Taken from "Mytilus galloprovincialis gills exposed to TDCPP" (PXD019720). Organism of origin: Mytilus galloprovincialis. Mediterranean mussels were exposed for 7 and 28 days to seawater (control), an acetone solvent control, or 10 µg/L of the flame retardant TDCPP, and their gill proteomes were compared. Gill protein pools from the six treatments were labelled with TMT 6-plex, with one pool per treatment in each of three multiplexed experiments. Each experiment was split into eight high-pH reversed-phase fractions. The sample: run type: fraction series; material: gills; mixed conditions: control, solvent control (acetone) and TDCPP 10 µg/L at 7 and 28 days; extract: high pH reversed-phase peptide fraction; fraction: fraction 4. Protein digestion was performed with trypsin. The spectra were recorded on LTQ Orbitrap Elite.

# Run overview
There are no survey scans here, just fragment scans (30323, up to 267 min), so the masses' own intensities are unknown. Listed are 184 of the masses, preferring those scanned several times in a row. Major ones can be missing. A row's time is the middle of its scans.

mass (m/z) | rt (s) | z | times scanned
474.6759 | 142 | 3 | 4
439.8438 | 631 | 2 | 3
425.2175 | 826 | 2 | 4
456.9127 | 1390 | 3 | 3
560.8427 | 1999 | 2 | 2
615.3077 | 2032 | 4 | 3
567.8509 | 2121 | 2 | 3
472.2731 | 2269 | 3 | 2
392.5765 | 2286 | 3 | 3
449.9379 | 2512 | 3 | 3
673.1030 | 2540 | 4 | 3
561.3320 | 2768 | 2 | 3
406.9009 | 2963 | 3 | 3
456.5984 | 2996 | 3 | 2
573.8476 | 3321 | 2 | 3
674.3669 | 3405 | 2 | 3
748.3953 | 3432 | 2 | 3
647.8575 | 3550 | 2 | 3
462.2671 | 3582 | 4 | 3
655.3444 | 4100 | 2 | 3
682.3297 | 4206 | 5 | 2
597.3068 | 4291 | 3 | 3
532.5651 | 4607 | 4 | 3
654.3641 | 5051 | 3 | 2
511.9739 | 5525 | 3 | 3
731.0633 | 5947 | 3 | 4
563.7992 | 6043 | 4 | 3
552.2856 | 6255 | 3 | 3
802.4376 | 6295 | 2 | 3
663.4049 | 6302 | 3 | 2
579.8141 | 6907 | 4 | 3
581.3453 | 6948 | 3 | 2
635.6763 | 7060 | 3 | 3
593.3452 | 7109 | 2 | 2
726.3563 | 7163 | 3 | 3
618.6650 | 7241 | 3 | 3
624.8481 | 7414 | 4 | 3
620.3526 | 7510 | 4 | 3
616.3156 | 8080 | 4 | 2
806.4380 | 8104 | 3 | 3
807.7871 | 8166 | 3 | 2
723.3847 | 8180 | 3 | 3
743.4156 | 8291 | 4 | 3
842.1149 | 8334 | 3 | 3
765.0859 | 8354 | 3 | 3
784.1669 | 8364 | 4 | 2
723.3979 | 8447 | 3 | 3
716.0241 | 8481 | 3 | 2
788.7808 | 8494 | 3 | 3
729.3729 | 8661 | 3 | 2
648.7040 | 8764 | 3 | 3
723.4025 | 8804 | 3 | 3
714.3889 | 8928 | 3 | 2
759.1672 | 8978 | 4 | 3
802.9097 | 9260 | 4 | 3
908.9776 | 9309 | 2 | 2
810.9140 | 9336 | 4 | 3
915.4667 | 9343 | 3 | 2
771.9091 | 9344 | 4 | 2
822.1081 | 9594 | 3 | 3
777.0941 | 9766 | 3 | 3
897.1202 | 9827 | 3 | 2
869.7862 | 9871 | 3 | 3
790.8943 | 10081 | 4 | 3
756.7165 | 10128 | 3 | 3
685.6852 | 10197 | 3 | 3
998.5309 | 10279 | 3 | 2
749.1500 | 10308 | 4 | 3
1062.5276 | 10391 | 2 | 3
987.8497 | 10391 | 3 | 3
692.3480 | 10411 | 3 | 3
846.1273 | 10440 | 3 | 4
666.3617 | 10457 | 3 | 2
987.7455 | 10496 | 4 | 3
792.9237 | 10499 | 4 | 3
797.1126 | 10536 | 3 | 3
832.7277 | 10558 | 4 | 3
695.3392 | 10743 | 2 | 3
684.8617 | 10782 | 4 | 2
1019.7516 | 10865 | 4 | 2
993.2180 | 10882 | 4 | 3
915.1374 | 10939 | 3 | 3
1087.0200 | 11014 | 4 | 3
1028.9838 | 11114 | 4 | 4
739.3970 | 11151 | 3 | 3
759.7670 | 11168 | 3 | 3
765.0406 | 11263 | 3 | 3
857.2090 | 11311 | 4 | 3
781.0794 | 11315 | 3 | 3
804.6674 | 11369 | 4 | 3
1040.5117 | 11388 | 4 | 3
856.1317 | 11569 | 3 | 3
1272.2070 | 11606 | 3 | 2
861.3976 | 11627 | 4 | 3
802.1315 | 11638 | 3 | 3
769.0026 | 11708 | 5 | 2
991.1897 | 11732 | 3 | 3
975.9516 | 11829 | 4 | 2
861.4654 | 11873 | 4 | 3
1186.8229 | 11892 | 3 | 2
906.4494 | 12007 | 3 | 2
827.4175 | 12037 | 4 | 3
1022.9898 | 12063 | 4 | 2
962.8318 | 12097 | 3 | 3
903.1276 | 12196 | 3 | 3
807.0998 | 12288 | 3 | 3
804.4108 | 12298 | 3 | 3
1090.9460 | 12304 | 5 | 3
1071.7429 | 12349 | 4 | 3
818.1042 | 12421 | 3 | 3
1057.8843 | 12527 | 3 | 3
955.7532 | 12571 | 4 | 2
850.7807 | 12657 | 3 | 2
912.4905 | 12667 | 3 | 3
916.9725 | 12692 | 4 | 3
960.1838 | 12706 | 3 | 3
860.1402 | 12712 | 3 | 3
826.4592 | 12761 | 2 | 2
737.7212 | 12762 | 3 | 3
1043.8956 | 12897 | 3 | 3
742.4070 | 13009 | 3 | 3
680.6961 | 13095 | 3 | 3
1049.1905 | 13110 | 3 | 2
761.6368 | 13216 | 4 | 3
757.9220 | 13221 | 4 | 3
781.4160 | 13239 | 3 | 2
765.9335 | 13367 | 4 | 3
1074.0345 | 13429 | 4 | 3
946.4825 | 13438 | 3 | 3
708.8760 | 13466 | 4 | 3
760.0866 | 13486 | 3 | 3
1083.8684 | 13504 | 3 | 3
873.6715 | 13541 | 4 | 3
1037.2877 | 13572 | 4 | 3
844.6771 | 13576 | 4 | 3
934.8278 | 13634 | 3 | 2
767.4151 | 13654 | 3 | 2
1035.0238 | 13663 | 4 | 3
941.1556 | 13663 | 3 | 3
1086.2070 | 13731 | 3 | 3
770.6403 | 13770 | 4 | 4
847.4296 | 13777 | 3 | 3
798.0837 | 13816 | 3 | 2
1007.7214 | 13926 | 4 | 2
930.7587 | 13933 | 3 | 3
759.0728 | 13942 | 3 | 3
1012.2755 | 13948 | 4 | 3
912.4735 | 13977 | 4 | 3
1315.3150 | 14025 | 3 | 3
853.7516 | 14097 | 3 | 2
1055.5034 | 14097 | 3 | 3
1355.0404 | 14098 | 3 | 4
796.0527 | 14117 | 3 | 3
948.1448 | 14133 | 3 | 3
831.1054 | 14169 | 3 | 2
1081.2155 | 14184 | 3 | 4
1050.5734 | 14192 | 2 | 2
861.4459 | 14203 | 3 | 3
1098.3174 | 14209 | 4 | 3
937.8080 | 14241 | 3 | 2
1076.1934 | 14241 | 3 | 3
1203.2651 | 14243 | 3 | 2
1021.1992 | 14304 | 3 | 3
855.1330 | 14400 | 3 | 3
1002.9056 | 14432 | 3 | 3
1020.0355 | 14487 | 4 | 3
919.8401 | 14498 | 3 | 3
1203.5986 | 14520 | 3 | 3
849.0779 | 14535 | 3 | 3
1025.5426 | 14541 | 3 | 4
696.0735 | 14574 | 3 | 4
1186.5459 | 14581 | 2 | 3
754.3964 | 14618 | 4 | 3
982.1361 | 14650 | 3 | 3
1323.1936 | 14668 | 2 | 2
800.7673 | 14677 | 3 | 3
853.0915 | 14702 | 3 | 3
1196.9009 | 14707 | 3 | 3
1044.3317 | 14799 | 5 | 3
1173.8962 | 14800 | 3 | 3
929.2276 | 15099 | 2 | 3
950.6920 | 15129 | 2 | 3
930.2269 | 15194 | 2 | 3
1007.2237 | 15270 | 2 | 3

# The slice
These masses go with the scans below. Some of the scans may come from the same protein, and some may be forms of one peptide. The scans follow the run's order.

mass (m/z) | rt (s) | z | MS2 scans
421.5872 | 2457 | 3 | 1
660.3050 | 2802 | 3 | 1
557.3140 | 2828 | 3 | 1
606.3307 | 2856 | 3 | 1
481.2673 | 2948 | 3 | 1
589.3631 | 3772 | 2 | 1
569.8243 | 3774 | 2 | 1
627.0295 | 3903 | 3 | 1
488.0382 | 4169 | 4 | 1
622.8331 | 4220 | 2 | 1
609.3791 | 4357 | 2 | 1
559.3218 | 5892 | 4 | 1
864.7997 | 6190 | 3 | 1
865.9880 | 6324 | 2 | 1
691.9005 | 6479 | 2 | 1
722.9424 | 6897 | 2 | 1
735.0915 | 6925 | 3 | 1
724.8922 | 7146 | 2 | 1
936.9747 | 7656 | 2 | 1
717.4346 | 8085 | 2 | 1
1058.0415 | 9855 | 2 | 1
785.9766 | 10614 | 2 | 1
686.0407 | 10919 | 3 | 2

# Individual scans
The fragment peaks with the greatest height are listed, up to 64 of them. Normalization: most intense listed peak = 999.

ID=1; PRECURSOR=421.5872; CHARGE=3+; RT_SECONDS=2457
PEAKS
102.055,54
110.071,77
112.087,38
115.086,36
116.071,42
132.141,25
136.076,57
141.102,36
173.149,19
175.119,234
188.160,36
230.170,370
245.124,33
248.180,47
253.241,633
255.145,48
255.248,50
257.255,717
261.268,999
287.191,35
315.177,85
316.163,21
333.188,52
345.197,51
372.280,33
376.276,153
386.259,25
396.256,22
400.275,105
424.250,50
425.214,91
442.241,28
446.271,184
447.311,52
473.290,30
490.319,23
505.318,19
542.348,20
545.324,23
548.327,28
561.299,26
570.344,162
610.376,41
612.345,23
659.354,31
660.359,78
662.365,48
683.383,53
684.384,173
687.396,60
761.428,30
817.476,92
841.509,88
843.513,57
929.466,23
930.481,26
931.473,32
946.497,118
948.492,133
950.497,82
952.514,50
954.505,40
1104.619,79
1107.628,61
Proposed sequence: (tmt)-DK(tmt)DIASR (90%)
From: Androglobin (MGAL_10B065436, A0A8B6EPP0)
What each peak is: 175.12 y1 | 333.19 y3 | 446.27 y4 | 561.30 y5 | 345.20 b1 | 817.48 b3 | 245.12 y2-NH3 | 315.18 y3-H2O | 316.16 y3-NH3 | 112.09 Imm-R-NH3 | 230.17 cleaved tag

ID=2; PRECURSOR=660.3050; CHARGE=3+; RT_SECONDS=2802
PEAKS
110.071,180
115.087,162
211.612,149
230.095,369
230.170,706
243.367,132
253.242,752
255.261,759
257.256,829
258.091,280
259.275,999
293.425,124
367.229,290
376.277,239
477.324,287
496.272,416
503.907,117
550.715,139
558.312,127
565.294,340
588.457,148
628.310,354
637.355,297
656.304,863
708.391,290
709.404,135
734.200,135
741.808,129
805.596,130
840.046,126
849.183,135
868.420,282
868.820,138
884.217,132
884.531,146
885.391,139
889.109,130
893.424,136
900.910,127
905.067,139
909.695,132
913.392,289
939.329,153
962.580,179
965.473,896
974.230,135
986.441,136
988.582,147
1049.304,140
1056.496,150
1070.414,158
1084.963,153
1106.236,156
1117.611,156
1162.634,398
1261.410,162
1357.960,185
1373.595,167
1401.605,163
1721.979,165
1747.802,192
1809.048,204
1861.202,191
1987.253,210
Proposed sequence: (tmt)-HEC(cam)PC(cam)TPC(cam)AC(cam)TK(tmt) (99%)
From: Agrin (MGAL_10B025405, A0A8B6BVN2)
What each peak is: 376.28 y1 | 477.32 y2 | 637.36 y3 | 708.39 y4 | 868.42 y5 | 965.47 y6 | 367.23 b1 | 496.27 b2 | 656.30 b3 | 913.39 b5 | 628.31 a3 | 885.39 a5 | 110.07 Imm-H | 230.17 cleaved tag

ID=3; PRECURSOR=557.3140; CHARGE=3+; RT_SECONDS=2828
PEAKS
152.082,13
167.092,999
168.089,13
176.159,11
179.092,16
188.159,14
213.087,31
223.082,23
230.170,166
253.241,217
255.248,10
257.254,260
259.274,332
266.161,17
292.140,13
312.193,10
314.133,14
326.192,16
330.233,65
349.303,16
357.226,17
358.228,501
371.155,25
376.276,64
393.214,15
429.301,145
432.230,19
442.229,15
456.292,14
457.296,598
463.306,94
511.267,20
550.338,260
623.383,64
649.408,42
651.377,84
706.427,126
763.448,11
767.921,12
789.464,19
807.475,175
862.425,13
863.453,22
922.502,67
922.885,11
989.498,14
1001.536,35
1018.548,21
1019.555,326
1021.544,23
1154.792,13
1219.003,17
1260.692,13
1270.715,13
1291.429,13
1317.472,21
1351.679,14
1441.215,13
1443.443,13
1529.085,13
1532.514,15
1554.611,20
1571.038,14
Proposed sequence: (tmt)-QVH(cam)PDTGVSSK(tmt) (90%)
From: Histone H2B (H2B, Q6WV89)
What each peak is: 376.28 y1 | 463.31 y2 | 550.34 y3 | 649.41 y4 | 706.43 y5 | 807.48 y6 | 922.50 y7 | 1019.56 y8 | 358.23 b1 | 457.30 b2 | 651.38 b3 | 326.19 b3^2 | 863.45 b5 | 432.23 b5^2 | 511.27 b7^2 | 789.46 y6-H2O | 1001.54 y8-H2O | 330.23 a1 | 429.30 a2 | 623.38 a3 | 213.09 internal-PD | 292.14 internal-H(cam)P | 314.13 internal-PDT | 371.16 internal-PDTG | 230.17 cleaved tag

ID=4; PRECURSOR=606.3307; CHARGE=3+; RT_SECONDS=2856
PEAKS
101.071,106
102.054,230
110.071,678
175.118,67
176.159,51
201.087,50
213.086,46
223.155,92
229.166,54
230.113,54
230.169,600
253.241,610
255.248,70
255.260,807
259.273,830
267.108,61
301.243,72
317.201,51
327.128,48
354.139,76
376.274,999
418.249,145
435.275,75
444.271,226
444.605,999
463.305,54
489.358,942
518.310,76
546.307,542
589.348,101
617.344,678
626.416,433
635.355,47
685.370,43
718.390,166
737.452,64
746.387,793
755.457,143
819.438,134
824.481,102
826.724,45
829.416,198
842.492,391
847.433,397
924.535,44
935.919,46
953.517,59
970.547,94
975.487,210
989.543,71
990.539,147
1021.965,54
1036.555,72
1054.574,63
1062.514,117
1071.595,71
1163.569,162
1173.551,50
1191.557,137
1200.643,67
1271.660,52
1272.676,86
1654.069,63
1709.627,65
Proposed sequence: (tmt)-STQAETQSEHIK(tmt) (99%)
From: Uncharacterized protein (MGAL_10B000128, A0A8B6DW08)
What each peak is: 376.27 y1 | 489.36 y2 | 626.42 y3 | 755.46 y4 | 842.49 y5 | 970.55 y6 | 1071.60 y7 | 1200.64 y8 | 317.20 b1 | 418.25 b2 | 546.31 b3 | 617.34 b4 | 746.39 b5 | 847.43 b6 | 975.49 b7 | 1062.51 b8 | 1191.56 b9 | 737.45 y4-H2O | 824.48 y5-H2O | 953.52 y6-NH3 | 1054.57 y7-NH3 | 829.42 b6-H2O | 1173.55 b9-H2O | 518.31 a3 | 589.35 a4 | 718.39 a5 | 819.44 a6 | 1163.57 a9 | 201.09 internal-AE | 230.11 internal-TQ | 267.11 internal-EH | 354.14 internal-SEH | 101.07 Imm-Q | 102.05 Imm-E | 110.07 Imm-H | 230.17 cleaved tag

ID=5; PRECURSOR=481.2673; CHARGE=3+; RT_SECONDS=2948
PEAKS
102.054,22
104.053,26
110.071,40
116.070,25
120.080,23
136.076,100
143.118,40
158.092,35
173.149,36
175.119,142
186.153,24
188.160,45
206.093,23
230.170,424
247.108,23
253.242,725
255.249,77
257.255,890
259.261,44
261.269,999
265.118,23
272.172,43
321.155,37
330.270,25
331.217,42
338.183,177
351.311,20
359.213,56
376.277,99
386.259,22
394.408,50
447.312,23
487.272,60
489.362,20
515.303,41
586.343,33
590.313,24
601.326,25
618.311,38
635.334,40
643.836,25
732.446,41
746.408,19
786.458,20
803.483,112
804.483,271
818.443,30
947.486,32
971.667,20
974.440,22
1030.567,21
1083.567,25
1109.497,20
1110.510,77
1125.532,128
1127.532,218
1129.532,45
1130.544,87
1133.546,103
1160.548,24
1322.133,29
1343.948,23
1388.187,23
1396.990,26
Proposed sequence: (tmt)-EQMK(tmt)EYR (90%)
From: 14-3-3 protein epsilon (MGAL_10B038779, A0A8B6GKK5)
What each peak is: 175.12 y1 | 338.18 y2 | 359.21 b1 | 487.27 b2 | 618.31 b3 | 158.09 y1-NH3 | 321.16 y2-NH3 | 331.22 a1 | 590.31 a3 | 102.05 Imm-E | 104.05 Imm-M | 136.08 Imm-Y | 230.17 cleaved tag

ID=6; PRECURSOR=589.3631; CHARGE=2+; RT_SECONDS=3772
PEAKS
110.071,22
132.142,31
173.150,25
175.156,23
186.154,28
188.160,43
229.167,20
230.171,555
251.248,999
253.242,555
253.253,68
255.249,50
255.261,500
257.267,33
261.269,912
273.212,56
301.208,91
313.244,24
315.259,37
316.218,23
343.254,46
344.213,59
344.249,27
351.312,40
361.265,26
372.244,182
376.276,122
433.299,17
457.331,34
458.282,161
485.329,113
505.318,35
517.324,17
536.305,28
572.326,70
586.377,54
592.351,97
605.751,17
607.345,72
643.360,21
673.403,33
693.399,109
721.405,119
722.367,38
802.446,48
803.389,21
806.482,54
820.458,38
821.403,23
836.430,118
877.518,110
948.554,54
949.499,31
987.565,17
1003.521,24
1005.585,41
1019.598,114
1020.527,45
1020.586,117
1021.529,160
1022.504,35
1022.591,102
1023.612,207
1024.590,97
Proposed sequence: (tmt)-AAITSEK(tmt) (99%)
From: EF-hand domain-containing protein (MGAL_10B052765, A0A8B6EQ50)
What each peak is: 376.28 y1 | 505.32 y2 | 592.35 y3 | 693.40 y4 | 806.48 y5 | 877.52 y6 | 301.21 b1 | 372.24 b2 | 485.33 b3 | 586.38 b4 | 673.40 b5 | 802.45 b6 | 273.21 a1 | 344.25 a2 | 457.33 a3 | 230.17 cleaved tag

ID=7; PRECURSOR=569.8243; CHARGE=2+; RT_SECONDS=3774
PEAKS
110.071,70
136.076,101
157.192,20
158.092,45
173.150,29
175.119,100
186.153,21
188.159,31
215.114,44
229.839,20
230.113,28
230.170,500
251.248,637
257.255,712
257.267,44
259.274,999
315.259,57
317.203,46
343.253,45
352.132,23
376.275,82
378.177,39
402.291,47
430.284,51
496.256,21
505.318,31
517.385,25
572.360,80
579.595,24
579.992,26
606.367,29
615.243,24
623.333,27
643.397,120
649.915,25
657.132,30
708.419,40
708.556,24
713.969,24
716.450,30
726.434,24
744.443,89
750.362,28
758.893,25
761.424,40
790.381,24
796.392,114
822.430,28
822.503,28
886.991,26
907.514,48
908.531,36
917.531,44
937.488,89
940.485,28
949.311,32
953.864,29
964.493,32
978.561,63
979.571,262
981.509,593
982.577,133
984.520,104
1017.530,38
Proposed sequence: (tmt)-ITQATYGR (90%)
From: Uncharacterized protein (MGAL_10B052221, A0A8B6EBH7)
What each peak is: 175.12 y1 | 496.26 y4 | 796.39 y7 | 343.25 b1 | 572.36 b3 | 643.40 b4 | 744.44 b5 | 907.51 b6 | 158.09 y1-NH3 | 215.11 y2-NH3 | 378.18 y3-NH3 | 726.43 b5-H2O | 315.26 a1 | 716.45 a5 | 136.08 Imm-Y | 230.17 cleaved tag

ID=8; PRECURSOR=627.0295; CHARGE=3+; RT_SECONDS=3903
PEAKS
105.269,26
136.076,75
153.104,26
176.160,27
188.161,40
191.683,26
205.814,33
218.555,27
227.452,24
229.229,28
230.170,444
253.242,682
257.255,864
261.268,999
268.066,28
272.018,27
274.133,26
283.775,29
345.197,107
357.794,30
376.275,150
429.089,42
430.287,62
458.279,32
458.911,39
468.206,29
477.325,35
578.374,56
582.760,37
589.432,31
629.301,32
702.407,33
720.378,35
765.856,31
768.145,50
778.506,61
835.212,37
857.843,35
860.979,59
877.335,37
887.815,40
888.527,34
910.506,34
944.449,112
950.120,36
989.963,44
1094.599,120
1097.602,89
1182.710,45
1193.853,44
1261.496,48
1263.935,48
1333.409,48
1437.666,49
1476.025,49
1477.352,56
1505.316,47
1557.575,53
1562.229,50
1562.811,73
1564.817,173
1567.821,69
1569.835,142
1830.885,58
Proposed sequence: (tmt)-DLNEQDK(tmt)TTK(tmt) (90%)
From: Uncharacterized protein (MGAL_10B069891, A0A8B6E7E0)
What each peak is: 376.28 y1 | 477.33 y2 | 578.37 y3 | 345.20 b1 | 458.28 b2 | 944.45 b6 | 702.41 y8-H2O^2 | 430.29 a2 | 230.17 cleaved tag

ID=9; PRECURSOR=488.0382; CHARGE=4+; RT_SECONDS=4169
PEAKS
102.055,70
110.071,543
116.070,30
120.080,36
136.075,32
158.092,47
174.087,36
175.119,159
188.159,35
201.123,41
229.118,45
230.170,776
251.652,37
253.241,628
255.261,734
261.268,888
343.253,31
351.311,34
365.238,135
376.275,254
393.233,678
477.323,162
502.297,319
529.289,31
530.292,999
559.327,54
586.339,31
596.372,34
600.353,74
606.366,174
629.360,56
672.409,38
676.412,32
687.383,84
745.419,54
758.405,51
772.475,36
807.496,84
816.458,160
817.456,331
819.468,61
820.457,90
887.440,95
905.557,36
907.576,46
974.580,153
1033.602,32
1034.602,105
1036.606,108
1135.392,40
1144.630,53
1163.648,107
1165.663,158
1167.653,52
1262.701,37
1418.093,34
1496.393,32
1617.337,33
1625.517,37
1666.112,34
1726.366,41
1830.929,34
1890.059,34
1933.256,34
Proposed sequence: (tmt)-YHVEEVK(tmt)ETK(tmt) (99%)
From: NADH dehydrogenase [ubiquinone] iron-sulfur protein 4, mitochondrial (MGAL_10B053330, A0A8B6BM85)
What each peak is: 376.28 y1 | 477.32 y2 | 606.37 y3 | 596.37 y6^2 | 393.23 b1 | 530.29 b2 | 629.36 b3 | 758.41 b4 | 887.44 b5 | 365.24 a1 | 502.30 a2 | 102.06 Imm-E | 110.07 Imm-H | 136.08 Imm-Y | 230.17 cleaved tag

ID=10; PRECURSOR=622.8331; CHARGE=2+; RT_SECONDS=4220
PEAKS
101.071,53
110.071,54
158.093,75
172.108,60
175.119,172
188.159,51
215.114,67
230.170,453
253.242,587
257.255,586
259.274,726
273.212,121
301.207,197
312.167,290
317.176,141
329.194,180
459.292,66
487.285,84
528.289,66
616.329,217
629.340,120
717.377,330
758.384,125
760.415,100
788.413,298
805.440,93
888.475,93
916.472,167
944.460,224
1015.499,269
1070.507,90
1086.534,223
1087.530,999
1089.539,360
Proposed sequence: (tmt)-AWETAQPGR (99%)
From: Androglobin (MGAL_10B065436, A0A8B6EPP0)
What each peak is: 175.12 y1 | 329.19 y3 | 528.29 y5 | 629.34 y6 | 758.38 y7 | 944.46 y8 | 301.21 b1 | 487.29 b2 | 616.33 b3 | 717.38 b4 | 788.41 b5 | 916.47 b6 | 158.09 y1-NH3 | 215.11 y2-NH3 | 312.17 y3-NH3 | 273.21 a1 | 459.29 a2 | 760.42 a5 | 888.48 a6 | 101.07 Imm-Q | 230.17 cleaved tag

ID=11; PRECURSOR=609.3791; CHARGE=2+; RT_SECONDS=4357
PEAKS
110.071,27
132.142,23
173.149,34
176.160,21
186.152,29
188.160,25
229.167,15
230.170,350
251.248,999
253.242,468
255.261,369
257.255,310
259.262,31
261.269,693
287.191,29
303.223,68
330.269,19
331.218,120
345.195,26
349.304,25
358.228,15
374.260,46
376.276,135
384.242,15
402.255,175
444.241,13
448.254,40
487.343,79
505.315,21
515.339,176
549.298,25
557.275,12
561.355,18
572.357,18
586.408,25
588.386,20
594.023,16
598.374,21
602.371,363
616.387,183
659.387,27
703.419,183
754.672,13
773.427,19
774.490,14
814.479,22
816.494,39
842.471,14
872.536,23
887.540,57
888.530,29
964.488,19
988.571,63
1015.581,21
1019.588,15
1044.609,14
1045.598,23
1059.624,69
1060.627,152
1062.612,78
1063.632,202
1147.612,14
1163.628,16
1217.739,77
Proposed sequence: (tmt)-TAITPEK(tmt) (85%)
From: EF-hand domain-containing protein (MGAL_10B052765, A0A8B6EQ50)
What each peak is: 376.28 y1 | 505.32 y2 | 602.37 y3 | 703.42 y4 | 887.54 y6 | 331.22 b1 | 402.26 b2 | 515.34 b3 | 616.39 b4 | 384.24 b2-H2O | 598.37 b4-H2O | 303.22 a1 | 374.26 a2 | 487.34 a3 | 230.17 cleaved tag

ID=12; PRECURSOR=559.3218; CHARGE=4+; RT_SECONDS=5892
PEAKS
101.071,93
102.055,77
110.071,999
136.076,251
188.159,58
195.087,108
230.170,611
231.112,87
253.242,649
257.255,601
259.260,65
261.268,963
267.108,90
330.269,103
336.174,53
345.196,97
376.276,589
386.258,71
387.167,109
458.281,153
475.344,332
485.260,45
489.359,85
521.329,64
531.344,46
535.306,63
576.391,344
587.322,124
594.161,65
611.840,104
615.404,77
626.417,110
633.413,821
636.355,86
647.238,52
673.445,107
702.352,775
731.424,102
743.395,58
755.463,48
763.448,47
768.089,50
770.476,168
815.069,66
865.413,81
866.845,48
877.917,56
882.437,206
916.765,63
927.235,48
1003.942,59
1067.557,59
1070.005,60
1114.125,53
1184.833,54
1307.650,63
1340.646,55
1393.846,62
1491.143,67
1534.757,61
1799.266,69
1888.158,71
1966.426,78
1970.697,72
Proposed sequence: (tmt)-DLEDYK(tmt)IEHGTVK(tmt) (99%)
From: glutamate dehydrogenase [NAD(P)(+)] (MGAL_10B037537, A0A8B6DR79)
What each peak is: 376.28 y1 | 475.34 y2 | 576.39 y3 | 633.41 y4 | 770.48 y5 | 345.20 b1 | 458.28 b2 | 587.32 b3 | 702.35 b4 | 865.41 b5 | 611.84 b6^2 | 615.40 y4-H2O | 195.09 internal-HG | 267.11 internal-EH | 521.33 internal-YK(tmt) | 636.36 internal-DYK(tmt) | 102.06 Imm-E | 110.07 Imm-H | 136.08 Imm-Y | 230.17 cleaved tag

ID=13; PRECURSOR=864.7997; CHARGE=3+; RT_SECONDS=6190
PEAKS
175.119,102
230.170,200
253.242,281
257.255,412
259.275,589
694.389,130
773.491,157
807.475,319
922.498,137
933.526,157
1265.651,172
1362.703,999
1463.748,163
Proposed sequence: (tmt)-K(tmt)ADC(cam)PVTPSQQDIGVTYVR (99%)
From: Short-chain collagen C4-like (MGAL_10B010155, A0A8B6FCM8)
What each peak is: 175.12 y1 | 694.39 y6 | 807.48 y7 | 922.50 y8 | 1265.65 y11 | 1362.70 y12 | 1463.75 y13 | 773.49 b3 | 933.53 b4 | 230.17 cleaved tag

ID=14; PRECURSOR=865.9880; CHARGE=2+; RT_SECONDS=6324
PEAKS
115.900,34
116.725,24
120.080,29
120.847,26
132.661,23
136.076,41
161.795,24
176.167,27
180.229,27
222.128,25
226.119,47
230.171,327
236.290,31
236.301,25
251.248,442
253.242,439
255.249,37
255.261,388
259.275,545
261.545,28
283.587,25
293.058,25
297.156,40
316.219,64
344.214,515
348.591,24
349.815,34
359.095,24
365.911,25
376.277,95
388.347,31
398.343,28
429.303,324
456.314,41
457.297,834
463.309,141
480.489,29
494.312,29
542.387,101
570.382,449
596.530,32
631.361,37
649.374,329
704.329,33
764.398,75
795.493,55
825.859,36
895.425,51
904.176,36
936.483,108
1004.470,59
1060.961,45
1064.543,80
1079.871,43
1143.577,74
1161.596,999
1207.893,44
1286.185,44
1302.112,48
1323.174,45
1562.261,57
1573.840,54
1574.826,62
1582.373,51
Proposed sequence: (tmt)-NLIPQATN(deam)GESK(tmt) (99%)
From: 14-3-3 protein epsilon (MGAL_10B038779, A0A8B6GKK5)
What each peak is: 376.28 y1 | 463.31 y2 | 649.37 y4 | 764.40 y5 | 936.48 y7 | 1064.54 y8 | 1161.60 y9 | 344.21 b1 | 457.30 b2 | 570.38 b3 | 795.49 b5 | 631.36 y4-H2O | 1143.58 y9-H2O | 316.22 a1 | 429.30 a2 | 542.39 a3 | 226.12 internal-PQ | 297.16 internal-PQA | 230.17 cleaved tag

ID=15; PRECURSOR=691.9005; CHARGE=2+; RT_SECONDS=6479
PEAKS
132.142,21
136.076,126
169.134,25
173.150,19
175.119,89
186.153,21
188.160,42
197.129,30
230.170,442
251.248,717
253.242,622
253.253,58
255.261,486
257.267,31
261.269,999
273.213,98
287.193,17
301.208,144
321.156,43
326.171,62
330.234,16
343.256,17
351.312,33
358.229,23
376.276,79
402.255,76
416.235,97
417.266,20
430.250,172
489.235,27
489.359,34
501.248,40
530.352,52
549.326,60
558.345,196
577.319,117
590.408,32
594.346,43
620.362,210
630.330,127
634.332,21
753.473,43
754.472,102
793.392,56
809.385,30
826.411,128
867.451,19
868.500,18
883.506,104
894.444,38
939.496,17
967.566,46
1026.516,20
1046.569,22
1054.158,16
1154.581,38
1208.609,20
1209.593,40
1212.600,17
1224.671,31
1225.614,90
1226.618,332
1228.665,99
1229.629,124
Proposed sequence: (tmt)-AN(deam)VDYTLK(tmt) (90%)
From: EF-hand domain-containing protein (MGAL_10B052765, A0A8B6EQ50)
What each peak is: 376.28 y1 | 489.36 y2 | 590.41 y3 | 753.47 y4 | 868.50 y5 | 967.57 y6 | 301.21 b1 | 416.24 b2 | 630.33 b4 | 793.39 b5 | 894.44 b6 | 273.21 a1 | 136.08 Imm-Y | 230.17 cleaved tag

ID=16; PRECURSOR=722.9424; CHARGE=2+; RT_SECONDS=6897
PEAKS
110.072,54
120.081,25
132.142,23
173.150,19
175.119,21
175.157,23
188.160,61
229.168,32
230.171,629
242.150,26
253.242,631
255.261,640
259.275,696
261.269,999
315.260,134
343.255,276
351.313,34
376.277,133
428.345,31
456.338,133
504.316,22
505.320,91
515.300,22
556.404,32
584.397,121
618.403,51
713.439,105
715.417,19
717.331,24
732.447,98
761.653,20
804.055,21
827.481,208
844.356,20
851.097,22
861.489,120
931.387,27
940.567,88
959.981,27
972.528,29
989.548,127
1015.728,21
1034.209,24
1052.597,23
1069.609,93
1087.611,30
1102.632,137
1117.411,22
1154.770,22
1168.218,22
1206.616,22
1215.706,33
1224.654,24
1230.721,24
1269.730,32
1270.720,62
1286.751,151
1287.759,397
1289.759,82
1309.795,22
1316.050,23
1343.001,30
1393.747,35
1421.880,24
Proposed sequence: (tmt)-LLQENIEK(tmt) (99%)
From: Uncharacterized protein (MGAL_10B016630, A0A8B6BFP3)
What each peak is: 376.28 y1 | 505.32 y2 | 618.40 y3 | 732.45 y4 | 861.49 y5 | 989.55 y6 | 1102.63 y7 | 343.26 b1 | 456.34 b2 | 584.40 b3 | 713.44 b4 | 827.48 b5 | 940.57 b6 | 1069.61 b7 | 715.42 y4-NH3 | 972.53 y6-NH3 | 315.26 a1 | 428.35 a2 | 556.40 a3 | 230.17 cleaved tag

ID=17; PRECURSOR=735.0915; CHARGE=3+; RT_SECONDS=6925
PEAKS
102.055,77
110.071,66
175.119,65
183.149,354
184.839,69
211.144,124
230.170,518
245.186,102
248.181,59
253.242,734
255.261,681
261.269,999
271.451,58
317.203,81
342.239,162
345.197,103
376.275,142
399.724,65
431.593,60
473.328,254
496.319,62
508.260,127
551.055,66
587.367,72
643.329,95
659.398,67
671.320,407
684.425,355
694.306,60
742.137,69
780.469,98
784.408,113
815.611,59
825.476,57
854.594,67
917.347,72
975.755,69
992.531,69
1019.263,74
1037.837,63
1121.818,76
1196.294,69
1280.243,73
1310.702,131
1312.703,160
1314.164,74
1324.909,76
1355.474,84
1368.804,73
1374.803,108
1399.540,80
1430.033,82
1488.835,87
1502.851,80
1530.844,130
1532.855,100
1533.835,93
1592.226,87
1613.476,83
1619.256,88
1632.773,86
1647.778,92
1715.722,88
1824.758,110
Proposed sequence: unidentified

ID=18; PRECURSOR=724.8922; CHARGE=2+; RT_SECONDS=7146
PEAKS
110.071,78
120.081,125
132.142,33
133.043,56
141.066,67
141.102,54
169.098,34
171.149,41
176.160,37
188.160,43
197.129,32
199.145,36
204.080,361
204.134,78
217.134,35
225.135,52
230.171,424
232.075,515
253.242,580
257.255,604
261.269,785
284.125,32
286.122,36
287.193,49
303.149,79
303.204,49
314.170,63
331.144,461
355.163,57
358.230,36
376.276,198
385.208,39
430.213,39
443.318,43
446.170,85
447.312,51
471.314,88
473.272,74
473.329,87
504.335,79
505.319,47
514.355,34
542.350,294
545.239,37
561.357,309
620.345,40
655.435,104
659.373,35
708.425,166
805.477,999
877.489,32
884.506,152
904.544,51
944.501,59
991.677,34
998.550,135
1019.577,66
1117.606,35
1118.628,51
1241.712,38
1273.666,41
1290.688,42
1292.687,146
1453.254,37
Proposed sequence: C(cam)AVVDVPFGGAK(tmt) (99%)
From: glutamate dehydrogenase [NAD(P)(+)] (MGAL_10B037537, A0A8B6DR79)
What each peak is: 376.28 y1 | 447.31 y2 | 504.34 y3 | 561.36 y4 | 708.43 y5 | 805.48 y6 | 904.54 y7 | 1019.58 y8 | 232.08 b2 | 331.14 b3 | 430.21 b4 | 545.24 b5 | 133.04 a1 | 204.08 a2 | 303.15 a3 | 171.15 internal-VV-CO | 197.13 internal-VP | 199.15 internal-VV | 314.17 internal-VVD | 385.21 internal-AVVD | 120.08 Imm-F | 230.17 cleaved tag

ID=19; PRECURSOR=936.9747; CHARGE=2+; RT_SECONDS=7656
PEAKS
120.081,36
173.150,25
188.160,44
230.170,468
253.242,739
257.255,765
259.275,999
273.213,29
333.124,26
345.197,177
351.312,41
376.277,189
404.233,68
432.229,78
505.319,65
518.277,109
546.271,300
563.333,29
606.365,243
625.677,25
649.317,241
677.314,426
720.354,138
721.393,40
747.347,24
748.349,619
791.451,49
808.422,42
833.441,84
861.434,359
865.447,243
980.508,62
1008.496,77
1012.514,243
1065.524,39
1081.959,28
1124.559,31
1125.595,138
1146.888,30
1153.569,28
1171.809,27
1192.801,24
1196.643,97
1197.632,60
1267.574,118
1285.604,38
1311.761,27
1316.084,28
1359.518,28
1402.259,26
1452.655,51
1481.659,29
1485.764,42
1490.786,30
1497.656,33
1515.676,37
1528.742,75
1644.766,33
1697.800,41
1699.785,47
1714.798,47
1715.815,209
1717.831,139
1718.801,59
Proposed sequence: (tmt)-DSNMALFGSDTEK(tmt) (99%)
From: Actin-modulator (MGAL_10B092197A, A0A8B6E885)
What each peak is: 376.28 y1 | 505.32 y2 | 606.37 y3 | 721.39 y4 | 808.42 y5 | 865.45 y6 | 1012.51 y7 | 1125.60 y8 | 1196.64 y9 | 1528.74 y12 | 345.20 b1 | 432.23 b2 | 546.27 b3 | 677.31 b4 | 748.35 b5 | 861.43 b6 | 1008.50 b7 | 1065.52 b8 | 1267.57 b10 | 404.23 a2 | 518.28 a3 | 649.32 a4 | 720.35 a5 | 833.44 a6 | 980.51 a7 | 333.12 internal-SNM | 120.08 Imm-F | 230.17 cleaved tag

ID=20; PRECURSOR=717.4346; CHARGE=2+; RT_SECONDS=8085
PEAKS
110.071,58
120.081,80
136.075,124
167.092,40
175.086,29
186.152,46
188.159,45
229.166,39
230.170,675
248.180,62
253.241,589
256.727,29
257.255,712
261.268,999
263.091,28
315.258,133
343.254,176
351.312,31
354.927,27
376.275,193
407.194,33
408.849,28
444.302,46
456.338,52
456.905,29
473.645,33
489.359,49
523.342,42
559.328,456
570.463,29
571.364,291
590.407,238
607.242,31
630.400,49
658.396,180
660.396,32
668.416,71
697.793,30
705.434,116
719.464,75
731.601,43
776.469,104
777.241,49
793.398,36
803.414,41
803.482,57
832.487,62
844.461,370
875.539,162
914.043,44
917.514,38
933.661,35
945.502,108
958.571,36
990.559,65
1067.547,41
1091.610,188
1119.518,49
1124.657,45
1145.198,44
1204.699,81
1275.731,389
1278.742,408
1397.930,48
Proposed sequence: (tmt)-IDLSEASIK(tmt) (50%)
From: Asl1-like glycosyl hydrolase catalytic domain-containing protein (MGAL_10B055952, A0A8B6F6B1), if the peptide is right
What each peak is: 376.28 y1 | 489.36 y2 | 776.47 y5 | 1091.61 y8 | 343.25 b1 | 571.36 b3 | 658.40 b4 | 945.50 b7 | 630.40 y4-NH3 | 958.57 y7-H2O | 315.26 a1 | 917.51 a7 | 230.17 cleaved tag

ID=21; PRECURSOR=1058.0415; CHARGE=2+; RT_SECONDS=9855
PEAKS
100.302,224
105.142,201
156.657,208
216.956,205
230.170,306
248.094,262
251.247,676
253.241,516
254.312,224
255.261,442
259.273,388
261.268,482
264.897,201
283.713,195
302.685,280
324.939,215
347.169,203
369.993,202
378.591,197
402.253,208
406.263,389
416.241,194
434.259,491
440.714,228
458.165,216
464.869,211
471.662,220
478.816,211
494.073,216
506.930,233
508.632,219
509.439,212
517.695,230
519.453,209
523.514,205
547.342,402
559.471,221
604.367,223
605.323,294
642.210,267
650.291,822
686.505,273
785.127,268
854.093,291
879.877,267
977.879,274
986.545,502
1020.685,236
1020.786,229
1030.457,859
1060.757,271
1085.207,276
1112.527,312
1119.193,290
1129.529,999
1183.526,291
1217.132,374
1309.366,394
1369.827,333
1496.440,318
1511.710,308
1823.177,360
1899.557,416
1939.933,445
Proposed sequence: (tmt)-GFIGPGIDVPAPDMGTGER (90%)
From: glutamate dehydrogenase [NAD(P)(+)] (MGAL_10B037537, A0A8B6DR79)
What each peak is: 650.29 y6 | 1030.46 y10 | 1129.53 y11 | 1511.71 y15 | 434.26 b2 | 547.34 b3 | 604.37 b4 | 986.55 b8 | 406.26 a2 | 230.17 cleaved tag

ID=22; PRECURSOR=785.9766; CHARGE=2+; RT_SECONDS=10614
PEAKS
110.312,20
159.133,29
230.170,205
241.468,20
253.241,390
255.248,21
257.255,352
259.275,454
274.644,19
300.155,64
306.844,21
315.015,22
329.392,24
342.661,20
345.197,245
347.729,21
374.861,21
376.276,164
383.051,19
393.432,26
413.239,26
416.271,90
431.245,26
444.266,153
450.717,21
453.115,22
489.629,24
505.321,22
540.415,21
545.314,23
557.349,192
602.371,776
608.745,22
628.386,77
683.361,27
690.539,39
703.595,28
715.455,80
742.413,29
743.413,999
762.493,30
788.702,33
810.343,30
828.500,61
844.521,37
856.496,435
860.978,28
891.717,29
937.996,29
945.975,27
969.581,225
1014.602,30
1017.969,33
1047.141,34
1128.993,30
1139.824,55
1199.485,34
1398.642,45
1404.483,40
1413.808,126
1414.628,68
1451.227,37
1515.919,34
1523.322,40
Proposed sequence: (tmt)-DVLADLIPEK(tmt) (99%)
From: Citrate synthase (MGAL_10B048303, A0A8B6C153)
What each peak is: 376.28 y1 | 505.32 y2 | 602.37 y3 | 715.46 y4 | 1014.60 y7 | 345.20 b1 | 444.27 b2 | 557.35 b3 | 628.39 b4 | 743.41 b5 | 856.50 b6 | 969.58 b7 | 416.27 a2 | 828.50 a6 | 300.16 internal-LAD | 413.24 internal-LADL | 230.17 cleaved tag

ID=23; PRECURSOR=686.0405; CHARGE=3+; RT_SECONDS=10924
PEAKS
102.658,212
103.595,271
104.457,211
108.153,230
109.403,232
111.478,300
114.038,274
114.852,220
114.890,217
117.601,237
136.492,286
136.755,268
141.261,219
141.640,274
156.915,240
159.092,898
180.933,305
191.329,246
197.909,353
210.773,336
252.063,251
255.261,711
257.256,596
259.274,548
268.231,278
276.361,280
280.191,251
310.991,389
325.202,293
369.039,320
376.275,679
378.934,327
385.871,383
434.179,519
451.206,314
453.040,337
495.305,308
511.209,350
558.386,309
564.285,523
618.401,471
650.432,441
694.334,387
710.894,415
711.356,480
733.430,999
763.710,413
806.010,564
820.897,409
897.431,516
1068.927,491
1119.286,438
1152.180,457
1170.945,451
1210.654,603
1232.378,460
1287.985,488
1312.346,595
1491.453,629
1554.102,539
Proposed sequence: QGQHLFWVLDVDELK(tmt) (99%)
From: C-type lectin domain-containing protein (MGAL_10B057134, A0A8B6GLI0)
What each peak is: 376.28 y1 | 618.40 y3 | 733.43 y4 | 451.21 b4 | 564.29 b5 | 711.36 b6 | 897.43 b7 | 434.18 b4-NH3 | 694.33 b6-NH3 | 159.09 Imm-W

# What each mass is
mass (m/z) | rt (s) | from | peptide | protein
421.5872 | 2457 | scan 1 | (tmt)-DK(tmt)DIASR | Androglobin (A0A8B6EPP0)
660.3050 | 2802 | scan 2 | (tmt)-HEC(cam)PC(cam)TPC(cam)AC(cam)TK(tmt) | Agrin (A0A8B6BVN2)
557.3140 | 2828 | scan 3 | (tmt)-QVH(cam)PDTGVSSK(tmt) | H2B
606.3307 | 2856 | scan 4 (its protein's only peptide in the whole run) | (tmt)-STQAETQSEHIK(tmt) | Uncharacterized protein (A0A8B6DW08) (rests on one peptide)
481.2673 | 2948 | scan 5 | (tmt)-EQMK(tmt)EYR | 14-3-3 protein epsilon (A0A8B6GKK5)
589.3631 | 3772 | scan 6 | (tmt)-AAITSEK(tmt) | EF-hand domain-containing protein (A0A8B6EQ50)
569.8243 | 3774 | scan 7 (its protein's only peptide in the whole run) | (tmt)-ITQATYGR | Uncharacterized protein (A0A8B6EBH7) (rests on one peptide)
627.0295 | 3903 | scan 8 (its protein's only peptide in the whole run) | (tmt)-DLNEQDK(tmt)TTK(tmt) | Uncharacterized protein (A0A8B6E7E0) (rests on one peptide)
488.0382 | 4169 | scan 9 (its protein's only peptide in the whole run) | (tmt)-YHVEEVK(tmt)ETK(tmt) | NADH dehydrogenase [ubiquinone] iron-sulfur protein 4, mitochondrial (A0A8B6BM85) (rests on one peptide)
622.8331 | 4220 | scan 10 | (tmt)-AWETAQPGR | Androglobin (A0A8B6EPP0)
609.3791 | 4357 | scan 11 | (tmt)-TAITPEK(tmt) | EF-hand domain-containing protein (A0A8B6EQ50)
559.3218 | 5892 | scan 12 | (tmt)-DLEDYK(tmt)IEHGTVK(tmt) | glutamate dehydrogenase [NAD(P)(+)] (A0A8B6DR79)
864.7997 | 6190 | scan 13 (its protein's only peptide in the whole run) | (tmt)-K(tmt)ADC(cam)PVTPSQQDIGVTYVR | Short-chain collagen C4-like (A0A8B6FCM8) (rests on one peptide)
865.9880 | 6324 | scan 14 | (tmt)-NLIPQATN(deam)GESK(tmt) | 14-3-3 protein epsilon (A0A8B6GKK5)
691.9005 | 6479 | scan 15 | (tmt)-AN(deam)VDYTLK(tmt) | EF-hand domain-containing protein (A0A8B6EQ50)
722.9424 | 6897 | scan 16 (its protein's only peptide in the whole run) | (tmt)-LLQENIEK(tmt) | Uncharacterized protein (A0A8B6BFP3) (rests on one peptide)
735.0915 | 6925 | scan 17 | not assigned | -
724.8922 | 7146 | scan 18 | C(cam)AVVDVPFGGAK(tmt) | glutamate dehydrogenase [NAD(P)(+)] (A0A8B6DR79)
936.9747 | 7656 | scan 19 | (tmt)-DSNMALFGSDTEK(tmt) | Actin-modulator (A0A8B6E885)
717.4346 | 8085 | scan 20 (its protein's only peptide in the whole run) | (tmt)-IDLSEASIK(tmt) (uncertain) | Asl1-like glycosyl hydrolase catalytic domain-containing protein (A0A8B6F6B1), if the peptide is right (rests on one peptide)
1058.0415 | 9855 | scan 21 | (tmt)-GFIGPGIDVPAPDMGTGER | glutamate dehydrogenase [NAD(P)(+)] (A0A8B6DR79)
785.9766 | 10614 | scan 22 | (tmt)-DVLADLIPEK(tmt) | Citrate synthase (A0A8B6C153)
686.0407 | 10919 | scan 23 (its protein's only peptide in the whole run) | QGQHLFWVLDVDELK(tmt) | C-type lectin domain-containing protein (A0A8B6GLI0) (rests on one peptide)

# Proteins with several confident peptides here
- Scans 1 and 10: 2 peptides of Androglobin (MGAL_10B065436, A0A8B6EPP0). These scans cover residues 587-593 and 1543-1551 of its 1760 residues.
- Scans 5 and 14: 2 peptides of 14-3-3 protein epsilon (MGAL_10B038779, A0A8B6GKK5). These scans cover residues 234-240 and 261-272 of its 410 residues.
- Scans 6, 11 and 15: 3 peptides of EF-hand domain-containing protein (MGAL_10B052765, A0A8B6EQ50). These scans cover residues 80-86, 129-135 and 207-214 of its 359 residues.
- Scans 12, 18 and 21: 3 peptides of glutamate dehydrogenase [NAD(P)(+)] (MGAL_10B037537, A0A8B6DR79). These scans cover residues 156-167, 197-215 and 331-343 of its 542 residues.